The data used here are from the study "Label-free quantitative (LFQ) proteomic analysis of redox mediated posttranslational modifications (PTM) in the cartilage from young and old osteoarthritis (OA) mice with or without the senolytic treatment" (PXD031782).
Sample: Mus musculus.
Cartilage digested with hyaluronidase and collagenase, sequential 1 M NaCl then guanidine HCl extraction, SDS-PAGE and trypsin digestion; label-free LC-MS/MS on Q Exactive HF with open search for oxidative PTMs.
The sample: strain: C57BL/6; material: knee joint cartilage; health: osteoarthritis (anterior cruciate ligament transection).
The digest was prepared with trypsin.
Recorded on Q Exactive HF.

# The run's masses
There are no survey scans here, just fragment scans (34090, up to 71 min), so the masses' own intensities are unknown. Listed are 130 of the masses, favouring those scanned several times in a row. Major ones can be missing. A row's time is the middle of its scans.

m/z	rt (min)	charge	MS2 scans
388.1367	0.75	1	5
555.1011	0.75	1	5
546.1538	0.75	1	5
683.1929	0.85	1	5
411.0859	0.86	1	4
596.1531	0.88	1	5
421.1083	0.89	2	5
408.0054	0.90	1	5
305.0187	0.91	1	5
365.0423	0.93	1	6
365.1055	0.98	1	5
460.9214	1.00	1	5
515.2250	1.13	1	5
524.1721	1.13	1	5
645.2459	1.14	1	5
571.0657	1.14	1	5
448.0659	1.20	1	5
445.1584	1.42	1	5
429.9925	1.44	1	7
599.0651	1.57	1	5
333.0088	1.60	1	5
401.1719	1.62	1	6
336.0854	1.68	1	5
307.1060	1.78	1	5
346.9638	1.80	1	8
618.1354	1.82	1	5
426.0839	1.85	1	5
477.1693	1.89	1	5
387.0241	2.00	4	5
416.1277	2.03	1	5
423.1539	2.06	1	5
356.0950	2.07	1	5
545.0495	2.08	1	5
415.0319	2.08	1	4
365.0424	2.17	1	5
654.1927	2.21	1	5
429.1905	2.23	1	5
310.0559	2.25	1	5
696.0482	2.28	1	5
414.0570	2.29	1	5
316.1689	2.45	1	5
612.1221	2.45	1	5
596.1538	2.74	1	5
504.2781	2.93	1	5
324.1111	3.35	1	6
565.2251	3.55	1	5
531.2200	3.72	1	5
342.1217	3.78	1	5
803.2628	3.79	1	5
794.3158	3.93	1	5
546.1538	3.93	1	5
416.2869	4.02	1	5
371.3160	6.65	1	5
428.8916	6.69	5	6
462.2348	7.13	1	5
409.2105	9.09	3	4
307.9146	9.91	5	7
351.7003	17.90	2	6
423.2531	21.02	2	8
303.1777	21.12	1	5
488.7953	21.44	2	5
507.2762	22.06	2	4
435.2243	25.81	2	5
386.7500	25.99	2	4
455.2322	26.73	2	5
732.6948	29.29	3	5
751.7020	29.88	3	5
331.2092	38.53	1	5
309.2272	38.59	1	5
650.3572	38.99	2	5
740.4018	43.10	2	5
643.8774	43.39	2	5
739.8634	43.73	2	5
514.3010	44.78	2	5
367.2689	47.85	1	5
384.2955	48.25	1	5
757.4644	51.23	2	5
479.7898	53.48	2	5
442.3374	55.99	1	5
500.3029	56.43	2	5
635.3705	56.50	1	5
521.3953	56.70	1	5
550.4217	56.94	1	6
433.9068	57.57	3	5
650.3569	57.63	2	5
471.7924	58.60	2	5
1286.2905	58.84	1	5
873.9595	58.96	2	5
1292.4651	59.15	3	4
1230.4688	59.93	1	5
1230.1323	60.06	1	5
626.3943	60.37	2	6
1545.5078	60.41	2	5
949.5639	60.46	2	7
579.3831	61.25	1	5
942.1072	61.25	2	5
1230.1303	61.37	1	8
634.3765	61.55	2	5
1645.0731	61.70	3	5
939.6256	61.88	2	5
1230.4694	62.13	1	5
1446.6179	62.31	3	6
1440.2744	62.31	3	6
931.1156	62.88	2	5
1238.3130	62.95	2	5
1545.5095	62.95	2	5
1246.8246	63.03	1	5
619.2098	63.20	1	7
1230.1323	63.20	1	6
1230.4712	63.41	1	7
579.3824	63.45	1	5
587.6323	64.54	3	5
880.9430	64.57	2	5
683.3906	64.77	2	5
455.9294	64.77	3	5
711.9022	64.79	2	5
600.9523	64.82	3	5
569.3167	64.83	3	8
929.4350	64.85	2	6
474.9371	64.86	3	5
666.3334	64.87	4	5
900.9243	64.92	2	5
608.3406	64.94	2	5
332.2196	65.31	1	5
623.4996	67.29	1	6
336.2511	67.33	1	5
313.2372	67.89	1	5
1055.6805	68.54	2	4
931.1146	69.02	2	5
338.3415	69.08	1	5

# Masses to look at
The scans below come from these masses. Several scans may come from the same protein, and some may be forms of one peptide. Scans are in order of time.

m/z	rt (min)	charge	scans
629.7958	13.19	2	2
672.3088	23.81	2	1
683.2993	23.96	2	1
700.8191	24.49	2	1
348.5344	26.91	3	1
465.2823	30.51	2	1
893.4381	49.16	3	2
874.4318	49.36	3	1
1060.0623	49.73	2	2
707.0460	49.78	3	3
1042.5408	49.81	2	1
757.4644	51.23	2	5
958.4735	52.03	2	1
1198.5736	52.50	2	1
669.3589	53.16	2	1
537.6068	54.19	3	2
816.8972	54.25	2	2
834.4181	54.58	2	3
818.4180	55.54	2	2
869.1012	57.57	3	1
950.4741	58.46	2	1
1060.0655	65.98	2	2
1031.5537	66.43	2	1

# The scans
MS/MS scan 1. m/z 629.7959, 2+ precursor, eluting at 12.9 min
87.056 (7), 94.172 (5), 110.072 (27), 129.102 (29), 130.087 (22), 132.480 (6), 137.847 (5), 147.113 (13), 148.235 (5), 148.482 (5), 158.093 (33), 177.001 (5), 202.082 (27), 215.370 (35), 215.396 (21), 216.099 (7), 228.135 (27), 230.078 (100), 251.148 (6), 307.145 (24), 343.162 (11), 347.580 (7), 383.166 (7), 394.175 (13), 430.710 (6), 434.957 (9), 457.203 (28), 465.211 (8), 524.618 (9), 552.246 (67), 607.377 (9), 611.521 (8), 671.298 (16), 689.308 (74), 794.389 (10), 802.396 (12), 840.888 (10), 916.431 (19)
First choice: [+57.0215]-GDLNIHSASC[+57.0215]K
Certainty: fair
Protein: Chitinase-like protein 3 (Chil3, O35744), if the peptide is right
Peak annotations: [(87.056, "a1"), (110.072, "H immonium"), (129.102, "y1-H2O"), (130.087, "y1-NH3"), (147.113, "y1"), (202.082, "a2"), (228.135, "int LN"), (230.078, "b2"), (251.148, "int IH"), (307.145, "y2"), (343.162, "b3"), (383.166, "int HSAS"), (394.175, "y3"), (457.203, "b4"), (465.211, "y4"), (552.246, "y5"), (671.298, "y6-H2O"), (689.308, "y6"), (794.389, "b7"), (802.396, "y7"), (916.431, "y8")]

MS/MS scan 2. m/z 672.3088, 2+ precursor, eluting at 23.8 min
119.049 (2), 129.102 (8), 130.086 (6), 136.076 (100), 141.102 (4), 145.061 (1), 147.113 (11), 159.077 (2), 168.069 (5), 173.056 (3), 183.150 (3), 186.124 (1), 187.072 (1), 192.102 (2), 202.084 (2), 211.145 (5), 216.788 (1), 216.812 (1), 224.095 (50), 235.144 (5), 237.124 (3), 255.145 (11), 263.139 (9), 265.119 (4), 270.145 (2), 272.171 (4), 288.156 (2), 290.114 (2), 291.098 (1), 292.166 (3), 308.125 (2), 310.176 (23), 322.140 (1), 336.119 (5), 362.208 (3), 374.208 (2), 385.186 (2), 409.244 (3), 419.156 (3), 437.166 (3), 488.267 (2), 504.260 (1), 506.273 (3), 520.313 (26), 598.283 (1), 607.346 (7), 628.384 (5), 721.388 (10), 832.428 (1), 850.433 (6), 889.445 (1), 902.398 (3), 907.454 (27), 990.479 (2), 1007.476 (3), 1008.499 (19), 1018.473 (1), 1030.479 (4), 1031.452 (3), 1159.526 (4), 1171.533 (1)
First choice: DGYTGENSPLYK
Certainty: firm
Protein: Chitinase-like protein 3 (Chil3, O35744)
Peak annotations: [(129.102, "y1-H2O"), (130.086, "y1-NH3"), (136.076, "Y immonium"), (145.061, "a2"), (147.113, "y1"), (159.077, "int TG"), (173.056, "b2"), (183.150, "int PL-CO"), (187.072, "int GE"), (202.084, "int NS"), (211.145, "int PL"), (237.124, "int YT-CO"), (265.119, "int YT"), (292.166, "y2-H2O"), (308.125, "a3"), (310.176, "y2"), (322.140, "int GYT"), (336.119, "b3"), (374.208, "int PLY"), (419.156, "b4-H2O"), (437.166, "b4"), (520.313, "y4"), (607.346, "y5"), (721.388, "y6"), (832.428, "y7-H2O"), (850.433, "y7"), (889.445, "y8-H2O"), (907.454, "y8"), (1008.499, "y9")]

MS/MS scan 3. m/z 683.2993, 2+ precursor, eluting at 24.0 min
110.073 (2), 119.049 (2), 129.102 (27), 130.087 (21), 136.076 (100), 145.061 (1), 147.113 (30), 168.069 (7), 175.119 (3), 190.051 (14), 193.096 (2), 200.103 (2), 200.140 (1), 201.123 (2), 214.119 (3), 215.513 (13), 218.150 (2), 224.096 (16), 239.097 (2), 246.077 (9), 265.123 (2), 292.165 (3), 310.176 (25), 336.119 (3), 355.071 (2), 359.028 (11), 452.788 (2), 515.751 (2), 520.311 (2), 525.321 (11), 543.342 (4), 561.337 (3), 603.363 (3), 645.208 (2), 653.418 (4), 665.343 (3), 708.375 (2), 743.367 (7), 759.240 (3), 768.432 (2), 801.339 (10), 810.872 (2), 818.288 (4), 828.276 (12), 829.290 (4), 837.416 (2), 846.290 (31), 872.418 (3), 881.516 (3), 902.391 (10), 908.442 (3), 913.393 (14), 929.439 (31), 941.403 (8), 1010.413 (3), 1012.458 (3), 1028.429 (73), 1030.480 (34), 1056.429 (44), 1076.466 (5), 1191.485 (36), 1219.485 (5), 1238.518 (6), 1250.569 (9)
Compared with scan 2, the neutral mass is about 21.98 Da heavier. Shared peaks include scan 2's b3, y1, y2 and y4. Moved by the same mass: that scan's y7 to 872.418, y8 to 929.439, y9 to 1030.480.
First choice: DGYTGENSPLYK with a sodium ion in place of a proton (+21.982 Da); the site is not settled
Certainty: good
Protein: Chitinase-like protein 3 (Chil3, O35744)
Peak annotations: [(129.102, "y1-H2O"), (130.087, "y1-NH3"), (136.076, "Y immonium"), (145.061, "a2"), (147.113, "y1"), (292.165, "y2-H2O"), (310.176, "y2"), (336.119, "b3"), (515.751, "y9++"), (520.311, "y4"), (645.208, "b6"), (818.288, "a8"), (828.276, "b8-H2O"), (846.290, "b8"), (872.418, "y7"), (929.439, "y8"), (1012.458, "y9-H2O"), (1028.429, "a10"), (1030.480, "y9"), (1056.429, "b10"), (1219.485, "b11"), (1250.569, "y11")]

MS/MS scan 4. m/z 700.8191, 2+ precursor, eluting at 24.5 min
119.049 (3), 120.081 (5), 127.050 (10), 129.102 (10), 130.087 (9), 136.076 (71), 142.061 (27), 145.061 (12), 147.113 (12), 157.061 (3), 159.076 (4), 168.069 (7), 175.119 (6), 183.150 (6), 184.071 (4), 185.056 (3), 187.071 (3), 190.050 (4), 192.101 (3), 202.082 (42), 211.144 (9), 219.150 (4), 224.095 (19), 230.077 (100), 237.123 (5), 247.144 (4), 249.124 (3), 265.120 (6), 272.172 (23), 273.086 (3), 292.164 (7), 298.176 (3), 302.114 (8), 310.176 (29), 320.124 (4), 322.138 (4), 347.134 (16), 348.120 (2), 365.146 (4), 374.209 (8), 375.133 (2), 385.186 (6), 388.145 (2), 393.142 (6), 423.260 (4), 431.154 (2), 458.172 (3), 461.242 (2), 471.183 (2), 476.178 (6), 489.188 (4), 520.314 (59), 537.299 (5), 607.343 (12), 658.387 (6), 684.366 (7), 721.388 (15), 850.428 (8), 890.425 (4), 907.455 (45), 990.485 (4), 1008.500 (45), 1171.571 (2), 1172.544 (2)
Against scan 2, this peptide measures about 57.02 Da heavier. Recurring here: that scan's y1, y2, y4, y5, y6, y7, y8 and y9. Shifted by that mass: scan 2's b2 to 230.077, b3 to 393.142.
First choice: [+57.0215]-DGYTGENSPLYK
Certainty: fair
Protein: Chitinase-like protein 3 (Chil3, O35744), if the peptide is right
Peak annotations: [(129.102, "y1-H2O"), (130.087, "y1-NH3"), (136.076, "Y immonium"), (145.061, "a1"), (147.113, "y1"), (159.076, "int TG"), (183.150, "int PL-CO"), (187.071, "int GE"), (202.082, "a2"), (211.144, "int PL"), (230.077, "b2"), (237.123, "int YT-CO"), (265.120, "int YT"), (292.164, "y2-H2O"), (298.176, "int SPL"), (310.176, "y2"), (322.138, "int GYT"), (365.146, "a3"), (374.209, "int PLY"), (375.133, "b3-H2O"), (388.145, "int GENS"), (393.142, "b3"), (423.260, "y3"), (461.242, "int SPLY"), (476.178, "b4-H2O"), (520.314, "y4"), (607.343, "y5"), (721.388, "y6"), (850.428, "y7"), (890.425, "y8-NH3"), (907.455, "y8"), (990.485, "y9-H2O"), (1008.500, "y9"), (1171.571, "y10")]

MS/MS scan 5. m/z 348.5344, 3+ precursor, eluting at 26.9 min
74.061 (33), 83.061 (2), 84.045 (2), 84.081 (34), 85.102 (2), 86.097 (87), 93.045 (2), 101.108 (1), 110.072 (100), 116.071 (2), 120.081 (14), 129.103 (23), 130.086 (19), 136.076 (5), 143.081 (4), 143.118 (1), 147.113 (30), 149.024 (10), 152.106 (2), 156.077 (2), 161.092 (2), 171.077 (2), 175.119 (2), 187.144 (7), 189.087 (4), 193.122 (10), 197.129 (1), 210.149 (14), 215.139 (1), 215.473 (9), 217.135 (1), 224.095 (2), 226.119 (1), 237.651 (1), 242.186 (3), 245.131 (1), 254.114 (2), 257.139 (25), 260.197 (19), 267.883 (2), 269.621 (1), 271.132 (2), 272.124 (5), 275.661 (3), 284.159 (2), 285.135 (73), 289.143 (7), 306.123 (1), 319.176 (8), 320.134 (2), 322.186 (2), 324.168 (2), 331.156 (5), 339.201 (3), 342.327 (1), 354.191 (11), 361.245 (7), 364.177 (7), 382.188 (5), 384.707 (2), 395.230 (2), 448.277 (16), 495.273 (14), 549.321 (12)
First choice: HFPLTSTLK
Certainty: firm
Protein: Chitinase-like protein 3 (Chil3, O35744)
Peak annotations: [(74.061, "y1++"), (84.081, "K-NH3 immonium"), (86.097, "L/I immonium"), (101.108, "K immonium"), (110.072, "H immonium"), (120.081, "F immonium"), (129.103, "y1-H2O"), (130.086, "y1-NH3"), (147.113, "y1"), (161.092, "int TS-CO"), (171.077, "int TS-H2O"), (187.144, "int LT-CO"), (189.087, "int TS"), (197.129, "int LT-H2O"), (215.139, "int LT"), (242.186, "y2-H2O"), (257.139, "a2"), (260.197, "y2"), (285.135, "b2"), (354.191, "a3"), (361.245, "y3"), (364.177, "b3-H2O"), (382.188, "b3"), (448.277, "y4"), (495.273, "b4"), (549.321, "y5")]

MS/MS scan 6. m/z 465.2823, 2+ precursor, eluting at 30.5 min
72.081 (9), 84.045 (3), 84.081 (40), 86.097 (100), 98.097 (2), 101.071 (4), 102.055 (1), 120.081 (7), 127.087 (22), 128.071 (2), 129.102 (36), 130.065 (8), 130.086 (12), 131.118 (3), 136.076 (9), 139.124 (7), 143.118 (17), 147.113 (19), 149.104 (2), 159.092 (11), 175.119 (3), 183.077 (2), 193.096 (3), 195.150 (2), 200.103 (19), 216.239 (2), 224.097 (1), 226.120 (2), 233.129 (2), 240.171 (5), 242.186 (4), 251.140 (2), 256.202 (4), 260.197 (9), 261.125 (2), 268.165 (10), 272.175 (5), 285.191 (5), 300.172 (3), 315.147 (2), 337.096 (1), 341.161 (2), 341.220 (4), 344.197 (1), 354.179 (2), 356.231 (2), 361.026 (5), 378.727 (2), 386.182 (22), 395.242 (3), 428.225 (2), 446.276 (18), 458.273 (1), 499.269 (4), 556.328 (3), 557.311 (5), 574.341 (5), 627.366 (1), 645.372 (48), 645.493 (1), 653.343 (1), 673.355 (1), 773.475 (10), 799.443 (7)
First choice: [+43.0058]-LKAQWLK
Certainty: fair
Lower-ranked matches: [+43.0058]-IKAQWLK [speculative]
Protein: Chitinase-like protein 3 (Chil3, O35744) (or a close relative)
Peak annotations for the leading candidate: [(84.045, "Q-NH3 immonium"), (84.081, "K-NH3 immonium"), (86.097, "L/I immonium"), (101.071, "Q immonium"), (129.102, "a1"), (130.086, "y1-NH3"), (147.113, "y1"), (159.092, "W immonium"), (200.103, "int AQ"), (242.186, "y2-H2O"), (260.197, "y2"), (268.165, "b2-NH3"), (272.175, "int WL-CO"), (285.191, "b2"), (300.172, "int WL"), (315.147, "int QW"), (356.231, "b3"), (378.727, "y6-NH3++"), (386.182, "int AQW"), (446.276, "y3"), (499.269, "int AQWL"), (556.328, "y4-H2O"), (557.311, "y4-NH3"), (574.341, "y4"), (645.372, "y5"), (653.343, "b5-NH3"), (773.475, "y6")]

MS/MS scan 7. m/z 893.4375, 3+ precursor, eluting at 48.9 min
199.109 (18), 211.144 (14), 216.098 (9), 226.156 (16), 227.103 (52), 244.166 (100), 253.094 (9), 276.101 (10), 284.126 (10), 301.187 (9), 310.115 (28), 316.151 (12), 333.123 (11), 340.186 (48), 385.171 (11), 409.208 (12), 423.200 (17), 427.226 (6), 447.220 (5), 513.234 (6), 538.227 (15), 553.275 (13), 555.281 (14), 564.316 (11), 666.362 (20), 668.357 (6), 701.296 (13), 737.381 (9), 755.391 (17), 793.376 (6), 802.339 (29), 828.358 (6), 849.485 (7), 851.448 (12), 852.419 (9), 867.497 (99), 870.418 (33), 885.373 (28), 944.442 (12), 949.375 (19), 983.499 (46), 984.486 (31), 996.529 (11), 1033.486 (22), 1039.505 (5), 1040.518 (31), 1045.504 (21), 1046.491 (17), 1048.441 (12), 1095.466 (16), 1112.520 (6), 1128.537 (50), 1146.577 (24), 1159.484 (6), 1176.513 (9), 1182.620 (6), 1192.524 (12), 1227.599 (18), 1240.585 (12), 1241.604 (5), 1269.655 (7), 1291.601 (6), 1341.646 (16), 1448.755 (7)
First choice: IPELSQSLDYIQVM[+15.9949]TYDLH[+57.0215]DPK
Certainty: fair
Lower-ranked matches: IPELSQSLDYIQVM[+15.9949]TYDLHD[+57.0215]PK [speculative]
Protein: Chitinase-like protein 3 (Chil3, O35744) (or a close relative), if the peptide is right
Peak annotations for the leading candidate: [(211.144, "b2"), (226.156, "y2-H2O"), (244.166, "y2"), (316.151, "int SLD"), (340.186, "b3"), (423.200, "int DLH[+57.0215]"), (538.227, "int DLH[+57.0215]D"), (553.275, "y4"), (555.281, "int PELSQ"), (666.362, "y5"), (668.357, "b6"), (737.381, "b7-H2O"), (755.391, "b7"), (851.448, "b8-NH3"), (944.442, "y7"), (983.499, "b9"), (1045.504, "y8"), (1128.537, "b10-H2O"), (1146.577, "b10"), (1192.524, "y9"), (1227.599, "y10-CH4SO"), (1291.601, "y10")]

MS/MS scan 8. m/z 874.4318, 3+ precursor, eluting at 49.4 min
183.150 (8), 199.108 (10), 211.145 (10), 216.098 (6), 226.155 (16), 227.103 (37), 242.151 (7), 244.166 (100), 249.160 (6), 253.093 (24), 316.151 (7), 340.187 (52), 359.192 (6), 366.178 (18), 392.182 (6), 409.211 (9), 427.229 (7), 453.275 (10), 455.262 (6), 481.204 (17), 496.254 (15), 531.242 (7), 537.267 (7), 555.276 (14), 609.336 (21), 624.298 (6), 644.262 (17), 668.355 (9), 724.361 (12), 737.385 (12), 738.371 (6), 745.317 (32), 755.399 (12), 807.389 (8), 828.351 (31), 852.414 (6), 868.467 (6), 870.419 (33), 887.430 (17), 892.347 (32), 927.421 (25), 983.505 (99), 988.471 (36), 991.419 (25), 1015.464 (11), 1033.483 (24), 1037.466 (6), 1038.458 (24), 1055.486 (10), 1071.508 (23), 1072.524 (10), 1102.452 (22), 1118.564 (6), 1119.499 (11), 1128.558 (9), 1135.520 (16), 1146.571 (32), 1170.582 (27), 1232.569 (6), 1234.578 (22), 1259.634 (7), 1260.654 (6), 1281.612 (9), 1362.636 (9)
First choice: IPELSQSLDYIQVM[+15.9949]TYDLHDPK
Certainty: good
Protein: Chitinase-like protein 3 (Chil3, O35744) (or a close relative)
Peak annotations: [(183.150, "a2"), (199.108, "int PE-CO"), (211.145, "b2"), (216.098, "int SQ"), (226.155, "y2-H2O"), (227.103, "int PE"), (242.151, "int IQ"), (244.166, "y2"), (253.093, "int HD"), (316.151, "int SLD"), (340.187, "b3"), (359.192, "y3"), (366.178, "int DLH"), (392.182, "int LDY"), (453.275, "b4"), (481.204, "int DLHD"), (496.254, "y4"), (555.276, "int PELSQ"), (609.336, "y5"), (668.355, "b6"), (724.361, "y6"), (737.385, "b7-H2O"), (738.371, "y12++"), (755.399, "b7"), (868.467, "b8"), (887.430, "y7"), (983.505, "b9"), (988.471, "y8"), (1071.508, "y9-CH4SO"), (1128.558, "b10-H2O"), (1135.520, "y9"), (1146.571, "b10"), (1170.582, "y10-CH4SO"), (1234.578, "y10"), (1259.634, "b11"), (1362.636, "y11")]

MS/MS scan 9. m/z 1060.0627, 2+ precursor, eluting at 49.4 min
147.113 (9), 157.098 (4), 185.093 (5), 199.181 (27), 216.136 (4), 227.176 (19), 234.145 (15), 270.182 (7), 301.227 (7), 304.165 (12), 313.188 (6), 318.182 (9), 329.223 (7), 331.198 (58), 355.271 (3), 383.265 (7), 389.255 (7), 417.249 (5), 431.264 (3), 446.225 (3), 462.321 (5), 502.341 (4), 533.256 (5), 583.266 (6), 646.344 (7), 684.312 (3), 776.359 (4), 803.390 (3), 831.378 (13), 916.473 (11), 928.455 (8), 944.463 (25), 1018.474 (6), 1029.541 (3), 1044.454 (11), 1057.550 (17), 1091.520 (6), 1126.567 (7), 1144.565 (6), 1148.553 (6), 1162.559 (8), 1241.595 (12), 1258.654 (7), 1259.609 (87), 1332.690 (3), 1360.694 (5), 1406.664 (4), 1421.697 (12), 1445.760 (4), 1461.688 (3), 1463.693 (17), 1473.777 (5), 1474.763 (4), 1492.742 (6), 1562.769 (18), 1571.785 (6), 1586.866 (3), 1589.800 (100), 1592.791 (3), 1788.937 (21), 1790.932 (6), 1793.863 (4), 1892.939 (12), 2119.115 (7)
First choice: LIVGFPAYGH[+57.0215]TFILSDPSK
Certainty: fair
Protein: Chitinase-like protein 3 (Chil3, O35744) (or a close relative), if the peptide is right
Peak annotations: [(147.113, "y1"), (157.098, "int VG"), (185.093, "int PS"), (199.181, "a2"), (216.136, "y2-H2O"), (227.176, "b2"), (234.145, "y2"), (270.182, "int IVG"), (304.165, "int VGF"), (313.188, "y3-H2O"), (331.198, "y3"), (355.271, "a4"), (383.265, "b4"), (417.249, "int IVGF"), (446.225, "y4"), (533.256, "y5"), (583.266, "int PAYGH[+57.0215]"), (646.344, "y6"), (684.312, "int PAYGH[+57.0215]T"), (1241.595, "y11-NH3"), (1258.654, "y11"), (1360.694, "b12"), (1421.697, "y12"), (1473.777, "b13"), (1492.742, "y13"), (1571.785, "y14-H2O"), (1586.866, "b14"), (1589.800, "y14"), (1788.937, "b16"), (1793.863, "y16"), (1892.939, "y17"), (2119.115, "prec")]

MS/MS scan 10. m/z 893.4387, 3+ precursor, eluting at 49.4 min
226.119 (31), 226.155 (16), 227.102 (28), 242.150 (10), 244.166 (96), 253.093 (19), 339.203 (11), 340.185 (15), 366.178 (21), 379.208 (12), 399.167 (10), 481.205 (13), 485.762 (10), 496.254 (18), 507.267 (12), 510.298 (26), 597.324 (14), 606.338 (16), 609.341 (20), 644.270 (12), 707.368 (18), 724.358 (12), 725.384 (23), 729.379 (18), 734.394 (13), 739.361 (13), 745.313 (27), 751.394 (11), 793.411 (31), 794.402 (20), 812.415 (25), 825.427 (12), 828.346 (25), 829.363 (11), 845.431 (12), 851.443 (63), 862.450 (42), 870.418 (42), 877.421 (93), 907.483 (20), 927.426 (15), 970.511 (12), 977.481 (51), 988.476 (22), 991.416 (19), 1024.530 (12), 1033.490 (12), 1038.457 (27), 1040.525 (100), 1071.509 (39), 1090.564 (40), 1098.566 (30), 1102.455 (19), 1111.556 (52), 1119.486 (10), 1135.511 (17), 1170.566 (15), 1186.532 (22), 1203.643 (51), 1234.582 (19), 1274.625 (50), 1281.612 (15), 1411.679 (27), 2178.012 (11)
Compared with scan 8, the neutral mass is about 57.02 Da heavier. The peaks in common include that scan's y2, y4, y5, y6, y8, y9 and y10. Moved by the same mass: scan 8's b4 to 510.298, b6 to 725.384, b7 to 812.415, b9 to 1040.525.
First choice: [+57.0215]-IPELSQSLDYIQVM[+15.9949]TYDLHDPK
Certainty: fair
Protein: Chitinase-like protein 3 (Chil3, O35744) (or a close relative), if the peptide is right
Peak annotations: [(226.155, "y2-H2O"), (244.166, "y2"), (340.185, "int PEL"), (366.178, "int DLH"), (481.205, "int DLHD"), (496.254, "y4"), (510.298, "b4"), (597.324, "b5"), (609.341, "y5"), (707.368, "b6-H2O"), (724.358, "y6"), (725.384, "b6"), (794.402, "b7-H2O"), (812.415, "b7"), (877.421, "y14++"), (907.483, "b8-H2O"), (977.481, "y16++"), (988.476, "y8"), (1040.525, "b9"), (1071.509, "y9-CH4SO"), (1135.511, "y9"), (1234.582, "y10")]

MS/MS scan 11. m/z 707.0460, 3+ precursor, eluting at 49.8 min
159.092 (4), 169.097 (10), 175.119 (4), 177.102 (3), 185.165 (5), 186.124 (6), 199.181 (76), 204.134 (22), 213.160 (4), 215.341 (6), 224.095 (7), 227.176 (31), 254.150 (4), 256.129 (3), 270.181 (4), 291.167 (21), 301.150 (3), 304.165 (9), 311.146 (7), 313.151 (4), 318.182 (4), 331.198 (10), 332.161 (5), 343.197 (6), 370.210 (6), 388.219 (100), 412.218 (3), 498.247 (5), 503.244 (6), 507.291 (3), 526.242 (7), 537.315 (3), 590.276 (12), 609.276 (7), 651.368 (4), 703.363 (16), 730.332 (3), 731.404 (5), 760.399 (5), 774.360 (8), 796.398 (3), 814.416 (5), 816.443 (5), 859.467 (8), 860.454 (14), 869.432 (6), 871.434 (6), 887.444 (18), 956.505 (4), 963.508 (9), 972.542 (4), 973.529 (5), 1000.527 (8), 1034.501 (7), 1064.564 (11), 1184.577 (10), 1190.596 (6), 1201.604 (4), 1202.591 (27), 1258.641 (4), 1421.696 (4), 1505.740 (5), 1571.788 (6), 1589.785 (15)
First choice: no peptide assigned

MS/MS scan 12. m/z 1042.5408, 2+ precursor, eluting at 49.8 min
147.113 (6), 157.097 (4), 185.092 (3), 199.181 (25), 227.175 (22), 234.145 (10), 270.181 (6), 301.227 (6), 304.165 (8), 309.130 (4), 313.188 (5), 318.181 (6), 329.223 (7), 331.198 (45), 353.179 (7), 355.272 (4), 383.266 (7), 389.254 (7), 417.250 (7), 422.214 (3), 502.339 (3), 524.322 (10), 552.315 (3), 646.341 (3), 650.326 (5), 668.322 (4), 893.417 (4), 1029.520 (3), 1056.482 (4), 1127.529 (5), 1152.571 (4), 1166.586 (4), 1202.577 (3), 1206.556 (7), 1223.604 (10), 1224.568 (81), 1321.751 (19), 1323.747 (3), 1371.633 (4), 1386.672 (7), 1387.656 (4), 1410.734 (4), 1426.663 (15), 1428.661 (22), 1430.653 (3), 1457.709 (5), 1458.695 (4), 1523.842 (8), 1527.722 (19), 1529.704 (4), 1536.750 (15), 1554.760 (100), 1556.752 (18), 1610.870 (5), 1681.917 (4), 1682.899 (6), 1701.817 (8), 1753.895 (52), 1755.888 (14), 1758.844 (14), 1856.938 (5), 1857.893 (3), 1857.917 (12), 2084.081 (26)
First choice: LIVGFPAYGHTFILSDPSK with a sodium ion in place of a proton (+21.982 Da) (unlocalised)
Certainty: good
Protein: Chitinase-like protein 3 (Chil3, O35744) (or a close relative)
Peak annotations: [(147.113, "y1"), (157.097, "int VG"), (185.092, "int PS"), (199.181, "a2"), (227.175, "b2"), (234.145, "y2"), (270.181, "int IVG"), (304.165, "int VGF"), (313.188, "y3-H2O"), (331.198, "y3"), (355.272, "a4"), (383.266, "b4"), (417.250, "int IVGF"), (668.322, "y6"), (1029.520, "y9"), (1166.586, "y10"), (1223.604, "y11"), (1386.672, "y12"), (1457.709, "y13"), (1536.750, "y14-H2O"), (1554.760, "y14"), (1701.817, "y15"), (1753.895, "b16"), (1758.844, "y16"), (1857.917, "y17"), (2084.081, "prec")]

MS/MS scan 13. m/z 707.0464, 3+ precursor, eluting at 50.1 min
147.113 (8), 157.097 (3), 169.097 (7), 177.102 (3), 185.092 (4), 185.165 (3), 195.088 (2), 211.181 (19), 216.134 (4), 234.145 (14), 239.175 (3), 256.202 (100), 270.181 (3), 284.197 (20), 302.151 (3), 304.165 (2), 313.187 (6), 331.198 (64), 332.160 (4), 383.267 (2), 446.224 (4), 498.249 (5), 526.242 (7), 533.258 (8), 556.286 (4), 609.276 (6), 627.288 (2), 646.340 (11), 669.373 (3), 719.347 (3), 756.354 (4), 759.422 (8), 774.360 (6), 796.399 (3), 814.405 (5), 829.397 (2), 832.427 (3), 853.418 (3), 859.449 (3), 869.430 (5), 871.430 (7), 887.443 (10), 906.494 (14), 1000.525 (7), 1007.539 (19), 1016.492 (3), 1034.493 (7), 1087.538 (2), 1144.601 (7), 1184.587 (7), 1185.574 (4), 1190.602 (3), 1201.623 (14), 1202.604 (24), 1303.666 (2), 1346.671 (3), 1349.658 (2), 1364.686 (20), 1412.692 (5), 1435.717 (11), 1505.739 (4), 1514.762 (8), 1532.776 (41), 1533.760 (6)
Relative to scan 12, the neutral mass is about 35.05 Da heavier. Recurring here: scan 12's y1, y2 and y3. Moved by the same mass: scan 12's y10 to 1201.623 (y11 here).
First choice: [+57.0215]-LIVGFPAYGHTFILSDPSK
Certainty: fair
Protein: Chitinase-like protein 3 (Chil3, O35744) (or a close relative), if the peptide is right
Peak annotations: [(147.113, "y1"), (157.097, "y3-H2O++"), (169.097, "int PA"), (185.092, "int PS"), (195.088, "int GH"), (216.134, "y2-H2O"), (234.145, "y2"), (256.202, "a2"), (270.181, "int IVG"), (284.197, "b2"), (302.151, "int GFP"), (304.165, "int VGF"), (313.187, "y3-H2O"), (331.198, "y3"), (332.160, "int PAY"), (383.267, "b3"), (446.224, "y4"), (526.242, "int PAYGH"), (533.258, "y5"), (627.288, "int PAYGHT"), (646.340, "y6"), (759.422, "y7"), (906.494, "y8"), (1007.539, "y9"), (1144.601, "y10"), (1184.587, "y11-NH3"), (1201.623, "y11"), (1346.671, "y12-H2O"), (1364.686, "y12"), (1435.717, "y13"), (1514.762, "y14-H2O"), (1532.776, "y14")]

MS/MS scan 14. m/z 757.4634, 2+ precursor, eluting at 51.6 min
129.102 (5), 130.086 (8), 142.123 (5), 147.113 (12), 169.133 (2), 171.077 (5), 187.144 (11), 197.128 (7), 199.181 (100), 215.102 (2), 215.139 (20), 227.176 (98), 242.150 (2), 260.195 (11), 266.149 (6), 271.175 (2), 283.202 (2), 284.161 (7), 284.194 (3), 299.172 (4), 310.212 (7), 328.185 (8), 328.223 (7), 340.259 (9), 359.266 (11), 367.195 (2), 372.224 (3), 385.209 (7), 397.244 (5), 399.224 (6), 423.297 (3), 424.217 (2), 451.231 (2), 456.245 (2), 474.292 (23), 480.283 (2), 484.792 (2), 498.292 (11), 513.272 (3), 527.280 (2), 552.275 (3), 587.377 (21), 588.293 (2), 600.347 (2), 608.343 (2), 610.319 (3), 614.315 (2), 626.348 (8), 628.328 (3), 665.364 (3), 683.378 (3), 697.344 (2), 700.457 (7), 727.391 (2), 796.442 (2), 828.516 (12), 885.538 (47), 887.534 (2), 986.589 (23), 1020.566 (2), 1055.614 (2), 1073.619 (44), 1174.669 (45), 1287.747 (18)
First choice: LLLTSTGAGIIDVIK
Certainty: firm
Protein: Chitinase-like protein 3 (Chil3, O35744)
Peak annotations: [(129.102, "y1-H2O"), (130.086, "y1-NH3"), (147.113, "y1"), (187.144, "int LT-CO"), (197.128, "int LT-H2O"), (199.181, "a2"), (215.102, "int DV"), (215.139, "int LT"), (227.176, "b2"), (242.150, "int AGI"), (260.195, "y2"), (284.194, "int GII"), (299.172, "int GAGI"), (310.212, "int LLT-H2O"), (328.185, "int IDV"), (328.223, "int LLT"), (340.259, "b3"), (359.266, "y3"), (399.224, "int GIID"), (423.297, "b4-H2O"), (474.292, "y4"), (484.792, "y10-H2O++"), (587.377, "y5"), (700.457, "y6"), (828.516, "y8"), (885.538, "y9"), (986.589, "y10"), (1055.614, "y11-H2O"), (1073.619, "y11"), (1174.669, "y12"), (1287.747, "y13")]

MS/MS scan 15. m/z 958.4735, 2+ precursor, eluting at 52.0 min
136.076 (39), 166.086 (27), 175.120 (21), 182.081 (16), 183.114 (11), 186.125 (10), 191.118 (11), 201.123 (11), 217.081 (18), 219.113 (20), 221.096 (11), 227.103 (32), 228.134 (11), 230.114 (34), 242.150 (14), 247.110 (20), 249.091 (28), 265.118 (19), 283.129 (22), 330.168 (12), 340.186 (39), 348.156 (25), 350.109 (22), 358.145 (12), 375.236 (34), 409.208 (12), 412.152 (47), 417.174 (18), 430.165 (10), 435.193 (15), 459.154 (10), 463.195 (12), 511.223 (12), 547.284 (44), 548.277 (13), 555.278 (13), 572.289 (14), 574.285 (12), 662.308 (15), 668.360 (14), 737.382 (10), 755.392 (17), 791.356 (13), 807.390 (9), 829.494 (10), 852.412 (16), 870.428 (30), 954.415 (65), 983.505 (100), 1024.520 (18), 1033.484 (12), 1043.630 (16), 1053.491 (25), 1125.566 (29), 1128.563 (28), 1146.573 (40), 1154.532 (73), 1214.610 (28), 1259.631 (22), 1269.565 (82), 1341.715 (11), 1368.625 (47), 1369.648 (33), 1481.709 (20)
Against scan 8, the neutral mass is about 705.34 Da lighter. Recurring here: that scan's b3, b6, b7, b9 and b10. Moved by the same mass: scan 8's y8 to 283.129 (y2 here).
First choice: IPELSQSLDYIQVM[+15.9949]TY
Certainty: firm
Protein: Chitinase-like protein 3 (Chil3, O35744) (or a close relative)
Peak annotations: [(136.076, "Y immonium"), (182.081, "y1"), (265.118, "y2-H2O"), (283.129, "y2"), (330.168, "int ELS"), (340.186, "b3"), (348.156, "int VM[+15.9949]T"), (412.152, "y3-H2O"), (430.165, "y3"), (511.223, "y4-H2O"), (555.278, "int PELSQ"), (668.360, "b6"), (737.382, "b7-H2O"), (755.392, "b7"), (983.505, "b9"), (1128.563, "b10-H2O"), (1146.573, "b10")]

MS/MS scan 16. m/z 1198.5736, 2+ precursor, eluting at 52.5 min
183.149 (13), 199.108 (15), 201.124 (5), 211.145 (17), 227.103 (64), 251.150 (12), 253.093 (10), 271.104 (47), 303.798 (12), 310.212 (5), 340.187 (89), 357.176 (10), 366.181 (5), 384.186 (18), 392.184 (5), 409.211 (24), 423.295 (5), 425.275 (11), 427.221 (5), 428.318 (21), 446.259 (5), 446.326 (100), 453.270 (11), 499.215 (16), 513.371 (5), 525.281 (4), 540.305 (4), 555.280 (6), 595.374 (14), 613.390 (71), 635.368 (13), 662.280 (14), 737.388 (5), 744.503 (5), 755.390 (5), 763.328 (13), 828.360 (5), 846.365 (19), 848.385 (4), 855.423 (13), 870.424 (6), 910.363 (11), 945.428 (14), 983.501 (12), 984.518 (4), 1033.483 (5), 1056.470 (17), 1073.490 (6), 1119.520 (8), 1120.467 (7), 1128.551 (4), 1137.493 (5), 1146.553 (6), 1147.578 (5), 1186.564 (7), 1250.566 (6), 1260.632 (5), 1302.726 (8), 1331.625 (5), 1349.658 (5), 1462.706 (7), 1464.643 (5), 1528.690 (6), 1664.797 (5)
Relative to scan 8, the neutral mass is about 225.14 Da lighter. Shared peaks include scan 8's b2, b3, b4, b7, b9 and b10. Shifted by that mass: that scan's y5 to 384.186 (y3 here), y6 to 499.215 (y4 here), y7 to 662.280 (y5 here), y8 to 763.328 (y6 here), y9 to 910.363 (y7 here).
First choice: IPELSQSLDYIQVM[+15.9949]TYDLHD
Certainty: firm
Protein: Chitinase-like protein 3 (Chil3, O35744) (or a close relative)
Peak annotations: [(183.149, "a2"), (211.145, "b2"), (253.093, "y2-H2O"), (271.104, "y2"), (340.187, "b3"), (366.181, "y3-H2O"), (384.186, "y3"), (392.184, "int LDY"), (425.275, "a4"), (427.221, "int PELS"), (453.270, "b4"), (499.215, "y4"), (540.305, "b5"), (555.280, "int PELSQ"), (662.280, "y5"), (737.388, "b7-H2O"), (755.390, "b7"), (763.328, "y6"), (846.365, "y7-CH4SO"), (910.363, "y7"), (945.428, "y8-CH4SO"), (983.501, "b9"), (1073.490, "y9-CH4SO"), (1120.467, "y9-NH3"), (1128.551, "b10-H2O"), (1137.493, "y9"), (1146.553, "b10"), (1250.566, "y10"), (1528.690, "y12")]

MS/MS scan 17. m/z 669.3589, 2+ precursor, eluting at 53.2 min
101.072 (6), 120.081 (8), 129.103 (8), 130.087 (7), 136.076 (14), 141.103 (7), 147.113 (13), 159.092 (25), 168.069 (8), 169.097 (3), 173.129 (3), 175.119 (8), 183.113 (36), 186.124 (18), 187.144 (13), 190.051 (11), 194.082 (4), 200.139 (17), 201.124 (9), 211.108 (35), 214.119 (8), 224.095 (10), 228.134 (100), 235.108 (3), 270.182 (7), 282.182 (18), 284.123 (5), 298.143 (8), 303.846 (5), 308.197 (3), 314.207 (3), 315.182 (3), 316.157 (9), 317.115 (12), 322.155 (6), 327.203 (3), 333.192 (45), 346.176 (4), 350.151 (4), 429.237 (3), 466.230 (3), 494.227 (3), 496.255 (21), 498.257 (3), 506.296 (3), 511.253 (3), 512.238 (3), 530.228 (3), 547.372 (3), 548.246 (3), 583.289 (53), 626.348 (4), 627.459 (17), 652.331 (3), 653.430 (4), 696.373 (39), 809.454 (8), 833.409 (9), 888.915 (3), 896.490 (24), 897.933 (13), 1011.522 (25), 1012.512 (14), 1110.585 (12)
First choice: LNVDSIISYWK
Certainty: firm
Protein: Chitinase-like protein 3 (Chil3, O35744)
Peak annotations: [(129.103, "y1-H2O"), (130.087, "y1-NH3"), (136.076, "Y immonium"), (147.113, "y1"), (159.092, "W immonium"), (173.129, "int SI-CO"), (183.113, "int SI-H2O"), (186.124, "int NV-CO"), (200.139, "a2"), (201.124, "int SI"), (211.108, "b2-NH3"), (214.119, "int NV"), (228.134, "b2"), (314.207, "int SII"), (315.182, "y2-H2O"), (322.155, "int YW-CO"), (327.203, "b3"), (333.192, "y2"), (350.151, "int YW"), (429.237, "int DSII"), (496.255, "y3"), (511.253, "b5-H2O"), (512.238, "b5-NH3"), (583.289, "y4"), (696.373, "y5"), (809.454, "y6"), (896.490, "y7"), (1011.522, "y8"), (1110.585, "y9")]

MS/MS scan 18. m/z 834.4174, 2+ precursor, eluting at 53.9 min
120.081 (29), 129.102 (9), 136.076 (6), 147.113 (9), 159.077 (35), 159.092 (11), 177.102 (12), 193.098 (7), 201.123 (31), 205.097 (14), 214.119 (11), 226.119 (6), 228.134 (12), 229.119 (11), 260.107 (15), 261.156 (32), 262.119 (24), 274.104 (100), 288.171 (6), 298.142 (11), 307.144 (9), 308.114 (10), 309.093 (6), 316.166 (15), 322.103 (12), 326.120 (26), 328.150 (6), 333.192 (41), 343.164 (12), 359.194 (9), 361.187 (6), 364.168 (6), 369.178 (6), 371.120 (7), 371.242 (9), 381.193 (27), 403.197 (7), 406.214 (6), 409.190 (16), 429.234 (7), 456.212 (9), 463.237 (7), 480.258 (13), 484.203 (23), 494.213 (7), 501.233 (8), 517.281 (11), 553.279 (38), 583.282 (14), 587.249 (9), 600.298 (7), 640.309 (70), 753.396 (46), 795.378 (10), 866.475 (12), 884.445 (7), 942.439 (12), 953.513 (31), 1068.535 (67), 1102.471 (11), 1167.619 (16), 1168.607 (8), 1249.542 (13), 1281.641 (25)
First choice: unidentified

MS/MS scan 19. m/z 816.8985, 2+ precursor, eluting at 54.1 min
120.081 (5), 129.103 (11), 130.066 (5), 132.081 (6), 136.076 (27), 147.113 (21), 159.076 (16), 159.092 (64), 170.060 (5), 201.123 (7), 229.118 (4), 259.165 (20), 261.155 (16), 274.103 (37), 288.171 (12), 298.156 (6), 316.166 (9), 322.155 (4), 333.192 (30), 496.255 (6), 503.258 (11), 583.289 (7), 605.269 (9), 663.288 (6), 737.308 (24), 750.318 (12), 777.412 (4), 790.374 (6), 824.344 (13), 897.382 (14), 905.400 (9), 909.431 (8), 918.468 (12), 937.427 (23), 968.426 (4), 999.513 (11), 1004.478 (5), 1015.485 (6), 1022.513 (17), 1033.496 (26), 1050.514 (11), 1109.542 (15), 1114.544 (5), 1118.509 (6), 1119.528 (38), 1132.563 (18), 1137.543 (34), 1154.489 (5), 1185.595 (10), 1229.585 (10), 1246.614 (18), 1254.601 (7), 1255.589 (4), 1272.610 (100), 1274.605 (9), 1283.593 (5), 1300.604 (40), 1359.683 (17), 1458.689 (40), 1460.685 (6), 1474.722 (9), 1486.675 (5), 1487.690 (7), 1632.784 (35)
Relative to scan 17, this peptide measures about 295.08 Da heavier. Shared peaks include that scan's y1, y2, y3 and y4.
First choice: SADLNVDSIISYWK, carrying a sodium ion in place of a proton (+21.982 Da) at an undetermined site
Certainty: good
Protein: Chitinase-like protein 3 (Chil3, O35744)
Peak annotations: [(129.103, "y1-H2O"), (136.076, "Y immonium"), (147.113, "y1"), (159.076, "b2"), (159.092, "W immonium"), (201.123, "int SI"), (229.118, "int DL"), (274.103, "b3"), (316.166, "y2-NH3"), (333.192, "y2"), (496.255, "y3"), (583.289, "y4"), (737.308, "b7"), (824.344, "b8"), (909.431, "a9"), (937.427, "b9"), (1015.485, "y8-H2O"), (1022.513, "a10"), (1033.496, "y8"), (1050.514, "b10"), (1109.542, "a11"), (1114.544, "y9-H2O"), (1119.528, "b11-H2O"), (1132.563, "y9"), (1137.543, "b11"), (1229.585, "y10-NH3"), (1246.614, "y10"), (1272.610, "a12"), (1283.593, "b12-NH3"), (1300.604, "b12"), (1359.683, "y11"), (1458.689, "a13"), (1474.722, "y12"), (1486.675, "b13"), (1487.690, "b13 isotope"), (1632.784, "prec")]

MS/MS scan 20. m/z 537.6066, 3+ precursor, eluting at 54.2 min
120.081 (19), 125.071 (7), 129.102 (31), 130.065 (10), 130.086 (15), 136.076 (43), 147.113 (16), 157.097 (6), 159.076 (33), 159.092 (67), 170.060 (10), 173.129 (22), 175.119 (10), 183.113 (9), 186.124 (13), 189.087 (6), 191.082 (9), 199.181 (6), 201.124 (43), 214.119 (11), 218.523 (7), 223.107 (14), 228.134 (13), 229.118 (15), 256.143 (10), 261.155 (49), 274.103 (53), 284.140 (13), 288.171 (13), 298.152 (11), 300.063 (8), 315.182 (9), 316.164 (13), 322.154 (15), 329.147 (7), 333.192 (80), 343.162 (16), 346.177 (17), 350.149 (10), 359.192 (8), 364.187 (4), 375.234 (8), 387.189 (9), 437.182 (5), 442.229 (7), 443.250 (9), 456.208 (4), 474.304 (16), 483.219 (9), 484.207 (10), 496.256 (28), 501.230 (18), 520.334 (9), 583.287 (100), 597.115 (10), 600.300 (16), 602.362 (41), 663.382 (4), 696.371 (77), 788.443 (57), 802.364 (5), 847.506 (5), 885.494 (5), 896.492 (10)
Compared with scan 19, the neutral mass is about 21.98 Da lighter. Recurring here: that scan's b2, b3, y1, y2, y3 and y4. Moved by the same mass: scan 19's b8 to 802.364.
First choice: SADLNVDSIISYWK
Certainty: firm
Protein: Chitinase-like protein 3 (Chil3, O35744)
Peak annotations: [(129.102, "y1-H2O"), (130.086, "y1-NH3"), (136.076, "Y immonium"), (147.113, "y1"), (159.076, "b2"), (159.092, "W immonium"), (173.129, "int SI-CO"), (183.113, "int SI-H2O"), (186.124, "int NV-CO"), (201.124, "int SI"), (214.119, "int NV"), (228.134, "int LN"), (229.118, "int DL"), (274.103, "b3"), (315.182, "y2-H2O"), (316.164, "y2-NH3"), (322.154, "int YW-CO"), (329.147, "int NVD"), (333.192, "y2"), (343.162, "int DLN"), (346.177, "int ISY-H2O"), (350.149, "int YW"), (359.192, "a4"), (364.187, "int ISY"), (387.189, "b4"), (437.182, "int SYW"), (442.229, "int DLNV"), (483.219, "b5-H2O"), (484.207, "b5-NH3"), (496.256, "y3"), (501.230, "b5"), (583.287, "y4"), (600.300, "b6"), (696.371, "y5"), (802.364, "b8"), (896.492, "y7")]

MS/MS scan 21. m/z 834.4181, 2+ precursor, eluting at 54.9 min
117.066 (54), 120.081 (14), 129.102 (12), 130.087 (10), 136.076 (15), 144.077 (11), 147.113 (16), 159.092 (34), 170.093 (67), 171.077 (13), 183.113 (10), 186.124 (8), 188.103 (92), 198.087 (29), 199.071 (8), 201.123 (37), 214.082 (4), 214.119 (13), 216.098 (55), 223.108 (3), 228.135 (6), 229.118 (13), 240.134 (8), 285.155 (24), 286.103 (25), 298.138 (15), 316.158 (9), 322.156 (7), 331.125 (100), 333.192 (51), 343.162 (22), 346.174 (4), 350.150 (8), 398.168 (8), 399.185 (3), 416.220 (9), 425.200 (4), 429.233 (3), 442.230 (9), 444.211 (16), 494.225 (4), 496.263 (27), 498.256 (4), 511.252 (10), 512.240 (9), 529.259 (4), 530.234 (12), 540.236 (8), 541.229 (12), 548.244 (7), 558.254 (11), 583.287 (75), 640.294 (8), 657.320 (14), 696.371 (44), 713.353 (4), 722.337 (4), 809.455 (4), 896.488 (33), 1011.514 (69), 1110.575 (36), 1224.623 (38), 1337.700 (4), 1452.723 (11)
Relative to scan 20, this peptide measures about 57.02 Da heavier. Recurring here: scan 20's y1, y2, y4, y5 and y7. Moved by the same mass: scan 20's b2 to 216.098, b3 to 331.125, b4 to 444.211, b5 to 558.254, b6 to 657.320.
First choice: [+57.0215]-SADLNVDSIISYWK
Certainty: tentative
Protein: Chitinase-like protein 3 (Chil3, O35744), if the peptide is right
Peak annotations: [(117.066, "a1"), (129.102, "y1-H2O"), (130.087, "y1-NH3"), (136.076, "Y immonium"), (147.113, "y1"), (159.092, "W immonium"), (183.113, "int SI-H2O"), (186.124, "int NV-CO"), (188.103, "a2"), (198.087, "b2-H2O"), (201.123, "int SI"), (214.119, "int NV"), (216.098, "b2"), (228.135, "int LN"), (229.118, "int DL"), (322.156, "int YW-CO"), (331.125, "b3"), (333.192, "y2"), (343.162, "int DLN"), (350.150, "int YW"), (429.233, "int DSII"), (442.230, "int DLNV"), (444.211, "b4"), (540.236, "b5-H2O"), (541.229, "b5-NH3"), (558.254, "b5"), (583.287, "y4"), (640.294, "b6-NH3"), (657.320, "b6"), (696.371, "y5"), (809.455, "y6"), (896.488, "y7"), (1011.514, "y8"), (1110.575, "y9"), (1224.623, "y10"), (1337.700, "y11"), (1452.723, "y12")]

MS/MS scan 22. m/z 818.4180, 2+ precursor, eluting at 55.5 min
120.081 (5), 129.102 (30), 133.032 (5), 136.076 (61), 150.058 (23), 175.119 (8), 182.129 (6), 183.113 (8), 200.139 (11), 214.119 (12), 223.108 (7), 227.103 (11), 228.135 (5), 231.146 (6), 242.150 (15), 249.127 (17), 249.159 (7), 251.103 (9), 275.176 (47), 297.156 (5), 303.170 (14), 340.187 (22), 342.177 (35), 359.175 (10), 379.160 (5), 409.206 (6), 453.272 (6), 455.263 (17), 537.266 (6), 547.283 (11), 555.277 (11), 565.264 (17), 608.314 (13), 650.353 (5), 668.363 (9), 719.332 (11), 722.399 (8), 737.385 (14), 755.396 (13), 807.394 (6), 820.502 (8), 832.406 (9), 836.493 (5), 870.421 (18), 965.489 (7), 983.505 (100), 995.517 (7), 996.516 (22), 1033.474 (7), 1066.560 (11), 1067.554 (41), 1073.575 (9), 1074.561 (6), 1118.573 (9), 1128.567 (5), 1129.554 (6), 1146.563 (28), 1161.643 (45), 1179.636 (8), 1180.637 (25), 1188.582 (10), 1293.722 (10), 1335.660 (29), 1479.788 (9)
Against scan 15, the neutral mass is about 280.11 Da lighter. The peaks in common include that scan's b3, b6, b7, b9 and b10. Shifted by that mass: that scan's y3 to 150.058 (y1 here).
First choice: IPELSQSLDYIQVM
Certainty: firm
Protein: Chitinase-like protein 3 (Chil3, O35744) (or a close relative)
Peak annotations: [(136.076, "Y immonium"), (150.058, "y1"), (249.127, "y2"), (340.187, "b3"), (359.175, "y3-H2O"), (453.272, "b4"), (555.277, "int PELSQ"), (650.353, "b6-H2O"), (668.363, "b6"), (737.385, "b7-H2O"), (755.396, "b7"), (965.489, "b9-H2O"), (983.505, "b9"), (1118.573, "a10"), (1128.567, "b10-H2O"), (1146.563, "b10")]

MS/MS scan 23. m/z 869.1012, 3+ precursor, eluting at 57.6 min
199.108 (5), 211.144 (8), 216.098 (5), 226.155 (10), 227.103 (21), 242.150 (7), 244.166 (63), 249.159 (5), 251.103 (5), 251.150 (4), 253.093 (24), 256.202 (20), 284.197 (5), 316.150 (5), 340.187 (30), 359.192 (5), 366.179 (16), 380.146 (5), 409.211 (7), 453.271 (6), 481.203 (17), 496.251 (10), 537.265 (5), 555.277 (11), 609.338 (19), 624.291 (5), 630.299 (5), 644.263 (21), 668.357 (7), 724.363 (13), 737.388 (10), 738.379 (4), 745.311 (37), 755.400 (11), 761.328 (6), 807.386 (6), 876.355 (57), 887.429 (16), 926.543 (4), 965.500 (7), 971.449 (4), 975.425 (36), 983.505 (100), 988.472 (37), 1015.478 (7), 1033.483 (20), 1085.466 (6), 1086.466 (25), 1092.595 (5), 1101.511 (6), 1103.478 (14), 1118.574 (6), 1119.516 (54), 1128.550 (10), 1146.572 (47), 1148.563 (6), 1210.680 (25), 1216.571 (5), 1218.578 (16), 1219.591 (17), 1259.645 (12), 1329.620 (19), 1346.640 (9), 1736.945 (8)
Compared with scan 8, the neutral mass is about 15.99 Da lighter. The peaks in common include that scan's b11, y2, y3, y4, y5, y6, y7 and y8. Shifted by that mass: that scan's y9 to 1119.516, y10 to 1218.578, y11 to 1346.640.
First choice: IPELSQSLDYIQVMTYDLHDPK
Certainty: firm
Protein: Chitinase-like protein 3 (Chil3, O35744) (or a close relative)
Peak annotations: [(199.108, "int PE-CO"), (211.144, "b2"), (216.098, "int SQ"), (226.155, "y2-H2O"), (227.103, "int PE"), (242.150, "int IQ"), (244.166, "y2"), (251.150, "int LH"), (253.093, "int HD"), (316.150, "int SLD"), (340.187, "b3"), (359.192, "y3"), (366.179, "int DLH"), (380.146, "int TYD"), (453.271, "b4"), (481.203, "int DLHD"), (496.251, "y4"), (555.277, "int PELSQ"), (609.338, "y5"), (668.357, "b6"), (724.363, "y6"), (737.388, "b7-H2O"), (755.400, "b7"), (887.429, "y7"), (965.500, "b9-H2O"), (971.449, "y8-NH3"), (983.505, "b9"), (988.472, "y8"), (1101.511, "y9-H2O"), (1118.574, "a10"), (1119.516, "y9"), (1128.550, "b10-H2O"), (1146.572, "b10"), (1218.578, "y10"), (1219.591, "y10 isotope"), (1259.645, "b11"), (1329.620, "y11-NH3"), (1346.640, "y11")]

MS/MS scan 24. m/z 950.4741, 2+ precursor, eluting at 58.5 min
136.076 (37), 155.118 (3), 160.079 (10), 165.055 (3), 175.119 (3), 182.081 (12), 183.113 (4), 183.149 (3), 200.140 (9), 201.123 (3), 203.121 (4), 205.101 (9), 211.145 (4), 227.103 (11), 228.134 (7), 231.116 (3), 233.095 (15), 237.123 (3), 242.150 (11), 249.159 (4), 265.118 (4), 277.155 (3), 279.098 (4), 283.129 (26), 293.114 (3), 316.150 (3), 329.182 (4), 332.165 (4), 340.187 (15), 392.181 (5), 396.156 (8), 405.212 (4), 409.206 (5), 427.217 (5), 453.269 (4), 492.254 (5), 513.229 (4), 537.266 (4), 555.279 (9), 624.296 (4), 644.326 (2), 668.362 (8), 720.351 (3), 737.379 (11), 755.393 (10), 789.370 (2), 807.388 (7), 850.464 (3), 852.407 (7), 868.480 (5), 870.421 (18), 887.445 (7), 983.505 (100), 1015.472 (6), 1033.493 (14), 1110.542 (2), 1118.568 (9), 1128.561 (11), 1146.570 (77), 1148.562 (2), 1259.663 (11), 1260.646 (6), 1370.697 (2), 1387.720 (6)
Against scan 15, the neutral mass is about 16.00 Da lighter. The peaks in common include scan 15's b3, b6, b7, b9, b10, y1 and y2.
First choice: IPELSQSLDYIQVMTY
Certainty: firm
Protein: Chitinase-like protein 3 (Chil3, O35744) (or a close relative)
Peak annotations: [(136.076, "Y immonium"), (182.081, "y1"), (183.113, "int LS-H2O"), (183.149, "a2"), (200.140, "int QV-CO"), (201.123, "int LS"), (203.121, "int VM-CO"), (205.101, "int MT-CO"), (211.145, "b2"), (227.103, "int PE"), (228.134, "int QV"), (231.116, "int VM"), (233.095, "int MT"), (242.150, "int IQ"), (249.159, "int YI-CO"), (265.118, "y2-H2O"), (277.155, "int YI"), (279.098, "int DY"), (283.129, "y2"), (316.150, "int SLD"), (329.182, "int LSQ"), (332.165, "int VMT"), (340.187, "b3"), (392.181, "int LDY"), (396.156, "y3-H2O"), (405.212, "int YIQ"), (427.217, "int PELS"), (453.269, "b4"), (555.279, "int PELSQ"), (668.362, "b6"), (737.379, "b7-H2O"), (755.393, "b7"), (850.464, "b8-H2O"), (868.480, "b8"), (983.505, "b9"), (1118.568, "a10"), (1128.561, "b10-H2O"), (1146.570, "b10"), (1259.663, "b11"), (1370.697, "b12-NH3"), (1387.720, "b12")]

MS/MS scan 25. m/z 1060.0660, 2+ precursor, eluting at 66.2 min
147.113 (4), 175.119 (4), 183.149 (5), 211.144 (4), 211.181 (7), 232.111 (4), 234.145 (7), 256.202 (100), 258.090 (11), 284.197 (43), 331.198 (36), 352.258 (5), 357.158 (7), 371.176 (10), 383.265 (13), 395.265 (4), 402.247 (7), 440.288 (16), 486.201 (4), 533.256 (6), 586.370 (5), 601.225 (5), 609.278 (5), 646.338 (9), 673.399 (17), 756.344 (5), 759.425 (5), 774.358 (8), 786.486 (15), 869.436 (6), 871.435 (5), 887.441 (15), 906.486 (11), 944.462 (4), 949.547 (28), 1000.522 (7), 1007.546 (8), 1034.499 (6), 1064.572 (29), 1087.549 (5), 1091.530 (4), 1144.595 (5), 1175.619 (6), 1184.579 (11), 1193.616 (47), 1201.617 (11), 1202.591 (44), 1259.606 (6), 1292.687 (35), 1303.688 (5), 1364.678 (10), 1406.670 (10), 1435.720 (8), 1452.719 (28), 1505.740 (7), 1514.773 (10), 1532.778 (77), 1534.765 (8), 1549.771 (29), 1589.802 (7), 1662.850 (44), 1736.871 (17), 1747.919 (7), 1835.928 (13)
Compared with scan 12, this peptide measures about 35.05 Da heavier. The peaks in common include scan 12's y1, y2 and y3. Shifted by that mass: scan 12's y10 to 1201.617 (y11 here), y15 to 1736.871 (y16 here).
First choice: [+57.0215]-LIVGFPAYGHTFILSDPSK
Certainty: fair
Protein: Chitinase-like protein 3 (Chil3, O35744) (or a close relative), if the peptide is right
Peak annotations: [(147.113, "y1"), (234.145, "y2"), (256.202, "a2"), (284.197, "b2"), (331.198, "y3"), (383.265, "b3"), (440.288, "b4"), (533.256, "y5"), (646.338, "y6"), (759.425, "y7"), (906.486, "y8"), (1007.546, "y9"), (1144.595, "y10"), (1184.579, "y11-NH3"), (1201.617, "y11"), (1364.678, "y12"), (1435.720, "y13"), (1514.773, "y14-H2O"), (1532.778, "y14"), (1736.871, "y16"), (1835.928, "y17")]

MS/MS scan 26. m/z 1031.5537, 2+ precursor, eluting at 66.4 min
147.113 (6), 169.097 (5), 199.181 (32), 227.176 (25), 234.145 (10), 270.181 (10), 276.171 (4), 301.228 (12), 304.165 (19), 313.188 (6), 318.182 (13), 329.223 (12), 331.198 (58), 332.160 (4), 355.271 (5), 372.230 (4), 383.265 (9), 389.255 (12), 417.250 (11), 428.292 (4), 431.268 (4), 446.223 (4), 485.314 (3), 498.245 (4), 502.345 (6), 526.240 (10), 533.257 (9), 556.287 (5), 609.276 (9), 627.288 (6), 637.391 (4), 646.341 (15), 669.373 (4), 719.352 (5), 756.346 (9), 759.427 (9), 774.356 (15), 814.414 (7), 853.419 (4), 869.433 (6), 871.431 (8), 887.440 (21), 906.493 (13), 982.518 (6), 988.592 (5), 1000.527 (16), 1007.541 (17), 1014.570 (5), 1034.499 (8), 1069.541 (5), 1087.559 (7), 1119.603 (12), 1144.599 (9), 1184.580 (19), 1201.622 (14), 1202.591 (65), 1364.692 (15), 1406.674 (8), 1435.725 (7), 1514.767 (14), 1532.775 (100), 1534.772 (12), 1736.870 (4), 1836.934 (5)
Compared with scan 12, the neutral mass is about 21.97 Da lighter. The peaks in common include scan 12's b2, b4, y1, y2 and y3. Moved by the same mass: that scan's y6 to 646.341, y9 to 1007.541, y10 to 1144.599, y11 to 1201.622, y12 to 1364.692.
First choice: LIVGFPAYGHTFILSDPSK
Certainty: firm
Protein: Chitinase-like protein 3 (Chil3, O35744) (or a close relative)
Peak annotations: [(147.113, "y1"), (169.097, "int PA"), (199.181, "a2"), (227.176, "b2"), (234.145, "y2"), (270.181, "int IVG"), (304.165, "int VGF"), (313.188, "y3-H2O"), (331.198, "y3"), (332.160, "int PAY"), (355.271, "a4"), (383.265, "b4"), (417.250, "int IVGF"), (446.223, "y4"), (526.240, "int PAYGH"), (533.257, "y5"), (627.288, "int PAYGHT"), (646.341, "y6"), (759.427, "y7"), (906.493, "y8"), (1007.541, "y9"), (1144.599, "y10"), (1201.622, "y11"), (1364.692, "y12"), (1435.725, "y13"), (1514.767, "y14-H2O"), (1532.775, "y14"), (1736.870, "y16")]

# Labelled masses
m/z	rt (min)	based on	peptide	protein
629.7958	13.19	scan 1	[+57.0215]-GDLNIHSASC[+57.0215]K (uncertain)	Chil3, if the peptide is right
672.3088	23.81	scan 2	DGYTGENSPLYK	Chil3
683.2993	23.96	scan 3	DGYTGENSPLYK with a sodium ion in place of a proton (+21.982 Da) (unlocalised)	Chil3
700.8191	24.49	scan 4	[+57.0215]-DGYTGENSPLYK (uncertain)	Chil3, if the peptide is right
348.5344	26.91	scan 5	HFPLTSTLK	Chil3
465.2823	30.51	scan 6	[+43.0058]-LKAQWLK (I or L uncertain)	Chil3 (or a close relative)
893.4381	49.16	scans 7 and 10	[+57.0215]-IPELSQSLDYIQVM[+15.9949]TYDLHDPK (uncertain)	Chil3 (or a close relative), if the peptide is right
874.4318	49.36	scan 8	IPELSQSLDYIQVM[+15.9949]TYDLHDPK	Chil3 (or a close relative)
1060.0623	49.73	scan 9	LIVGFPAYGH[+57.0215]TFILSDPSK (uncertain)	Chil3 (or a close relative), if the peptide is right
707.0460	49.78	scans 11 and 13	[+57.0215]-LIVGFPAYGHTFILSDPSK (uncertain)	Chil3 (or a close relative), if the peptide is right
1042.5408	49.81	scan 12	LIVGFPAYGHTFILSDPSK with a sodium ion in place of a proton (+21.982 Da) (unlocalised)	Chil3 (or a close relative)
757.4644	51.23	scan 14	LLLTSTGAGIIDVIK	Chil3
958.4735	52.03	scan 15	IPELSQSLDYIQVM[+15.9949]TY	Chil3 (or a close relative)
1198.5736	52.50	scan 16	IPELSQSLDYIQVM[+15.9949]TYDLHD	Chil3 (or a close relative)
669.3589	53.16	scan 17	LNVDSIISYWK	Chil3
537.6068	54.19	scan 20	SADLNVDSIISYWK	Chil3
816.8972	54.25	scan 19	SADLNVDSIISYWK + a sodium ion in place of a proton (+21.982 Da) (site open)	Chil3
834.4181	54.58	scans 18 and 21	[+57.0215]-SADLNVDSIISYWK (uncertain)	Chil3, if the peptide is right
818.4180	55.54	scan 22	IPELSQSLDYIQVM	Chil3 (or a close relative)
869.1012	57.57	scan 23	IPELSQSLDYIQVMTYDLHDPK	Chil3 (or a close relative)
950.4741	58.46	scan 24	IPELSQSLDYIQVMTY	Chil3 (or a close relative)
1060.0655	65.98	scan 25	[+57.0215]-LIVGFPAYGHTFILSDPSK (uncertain)	Chil3 (or a close relative), if the peptide is right
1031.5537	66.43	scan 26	LIVGFPAYGHTFILSDPSK	Chil3 (or a close relative)

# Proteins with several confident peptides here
- Scans 2, 3, 5, 6, 8, 12, 14, 15, 16, 17, 19, 20, 22, 23, 24 and 26: 11 peptides of Chitinase-like protein 3 (Chil3, O35744). These scans cover residues 178-192, 197-230, 238-251, 260-278, 344-350 and 376-384 of its 398 residues. 6 of the peptides could also come from a close relative. Scans 1, 4, 7, 9, 10, 13, 21 and 25 may belong here too.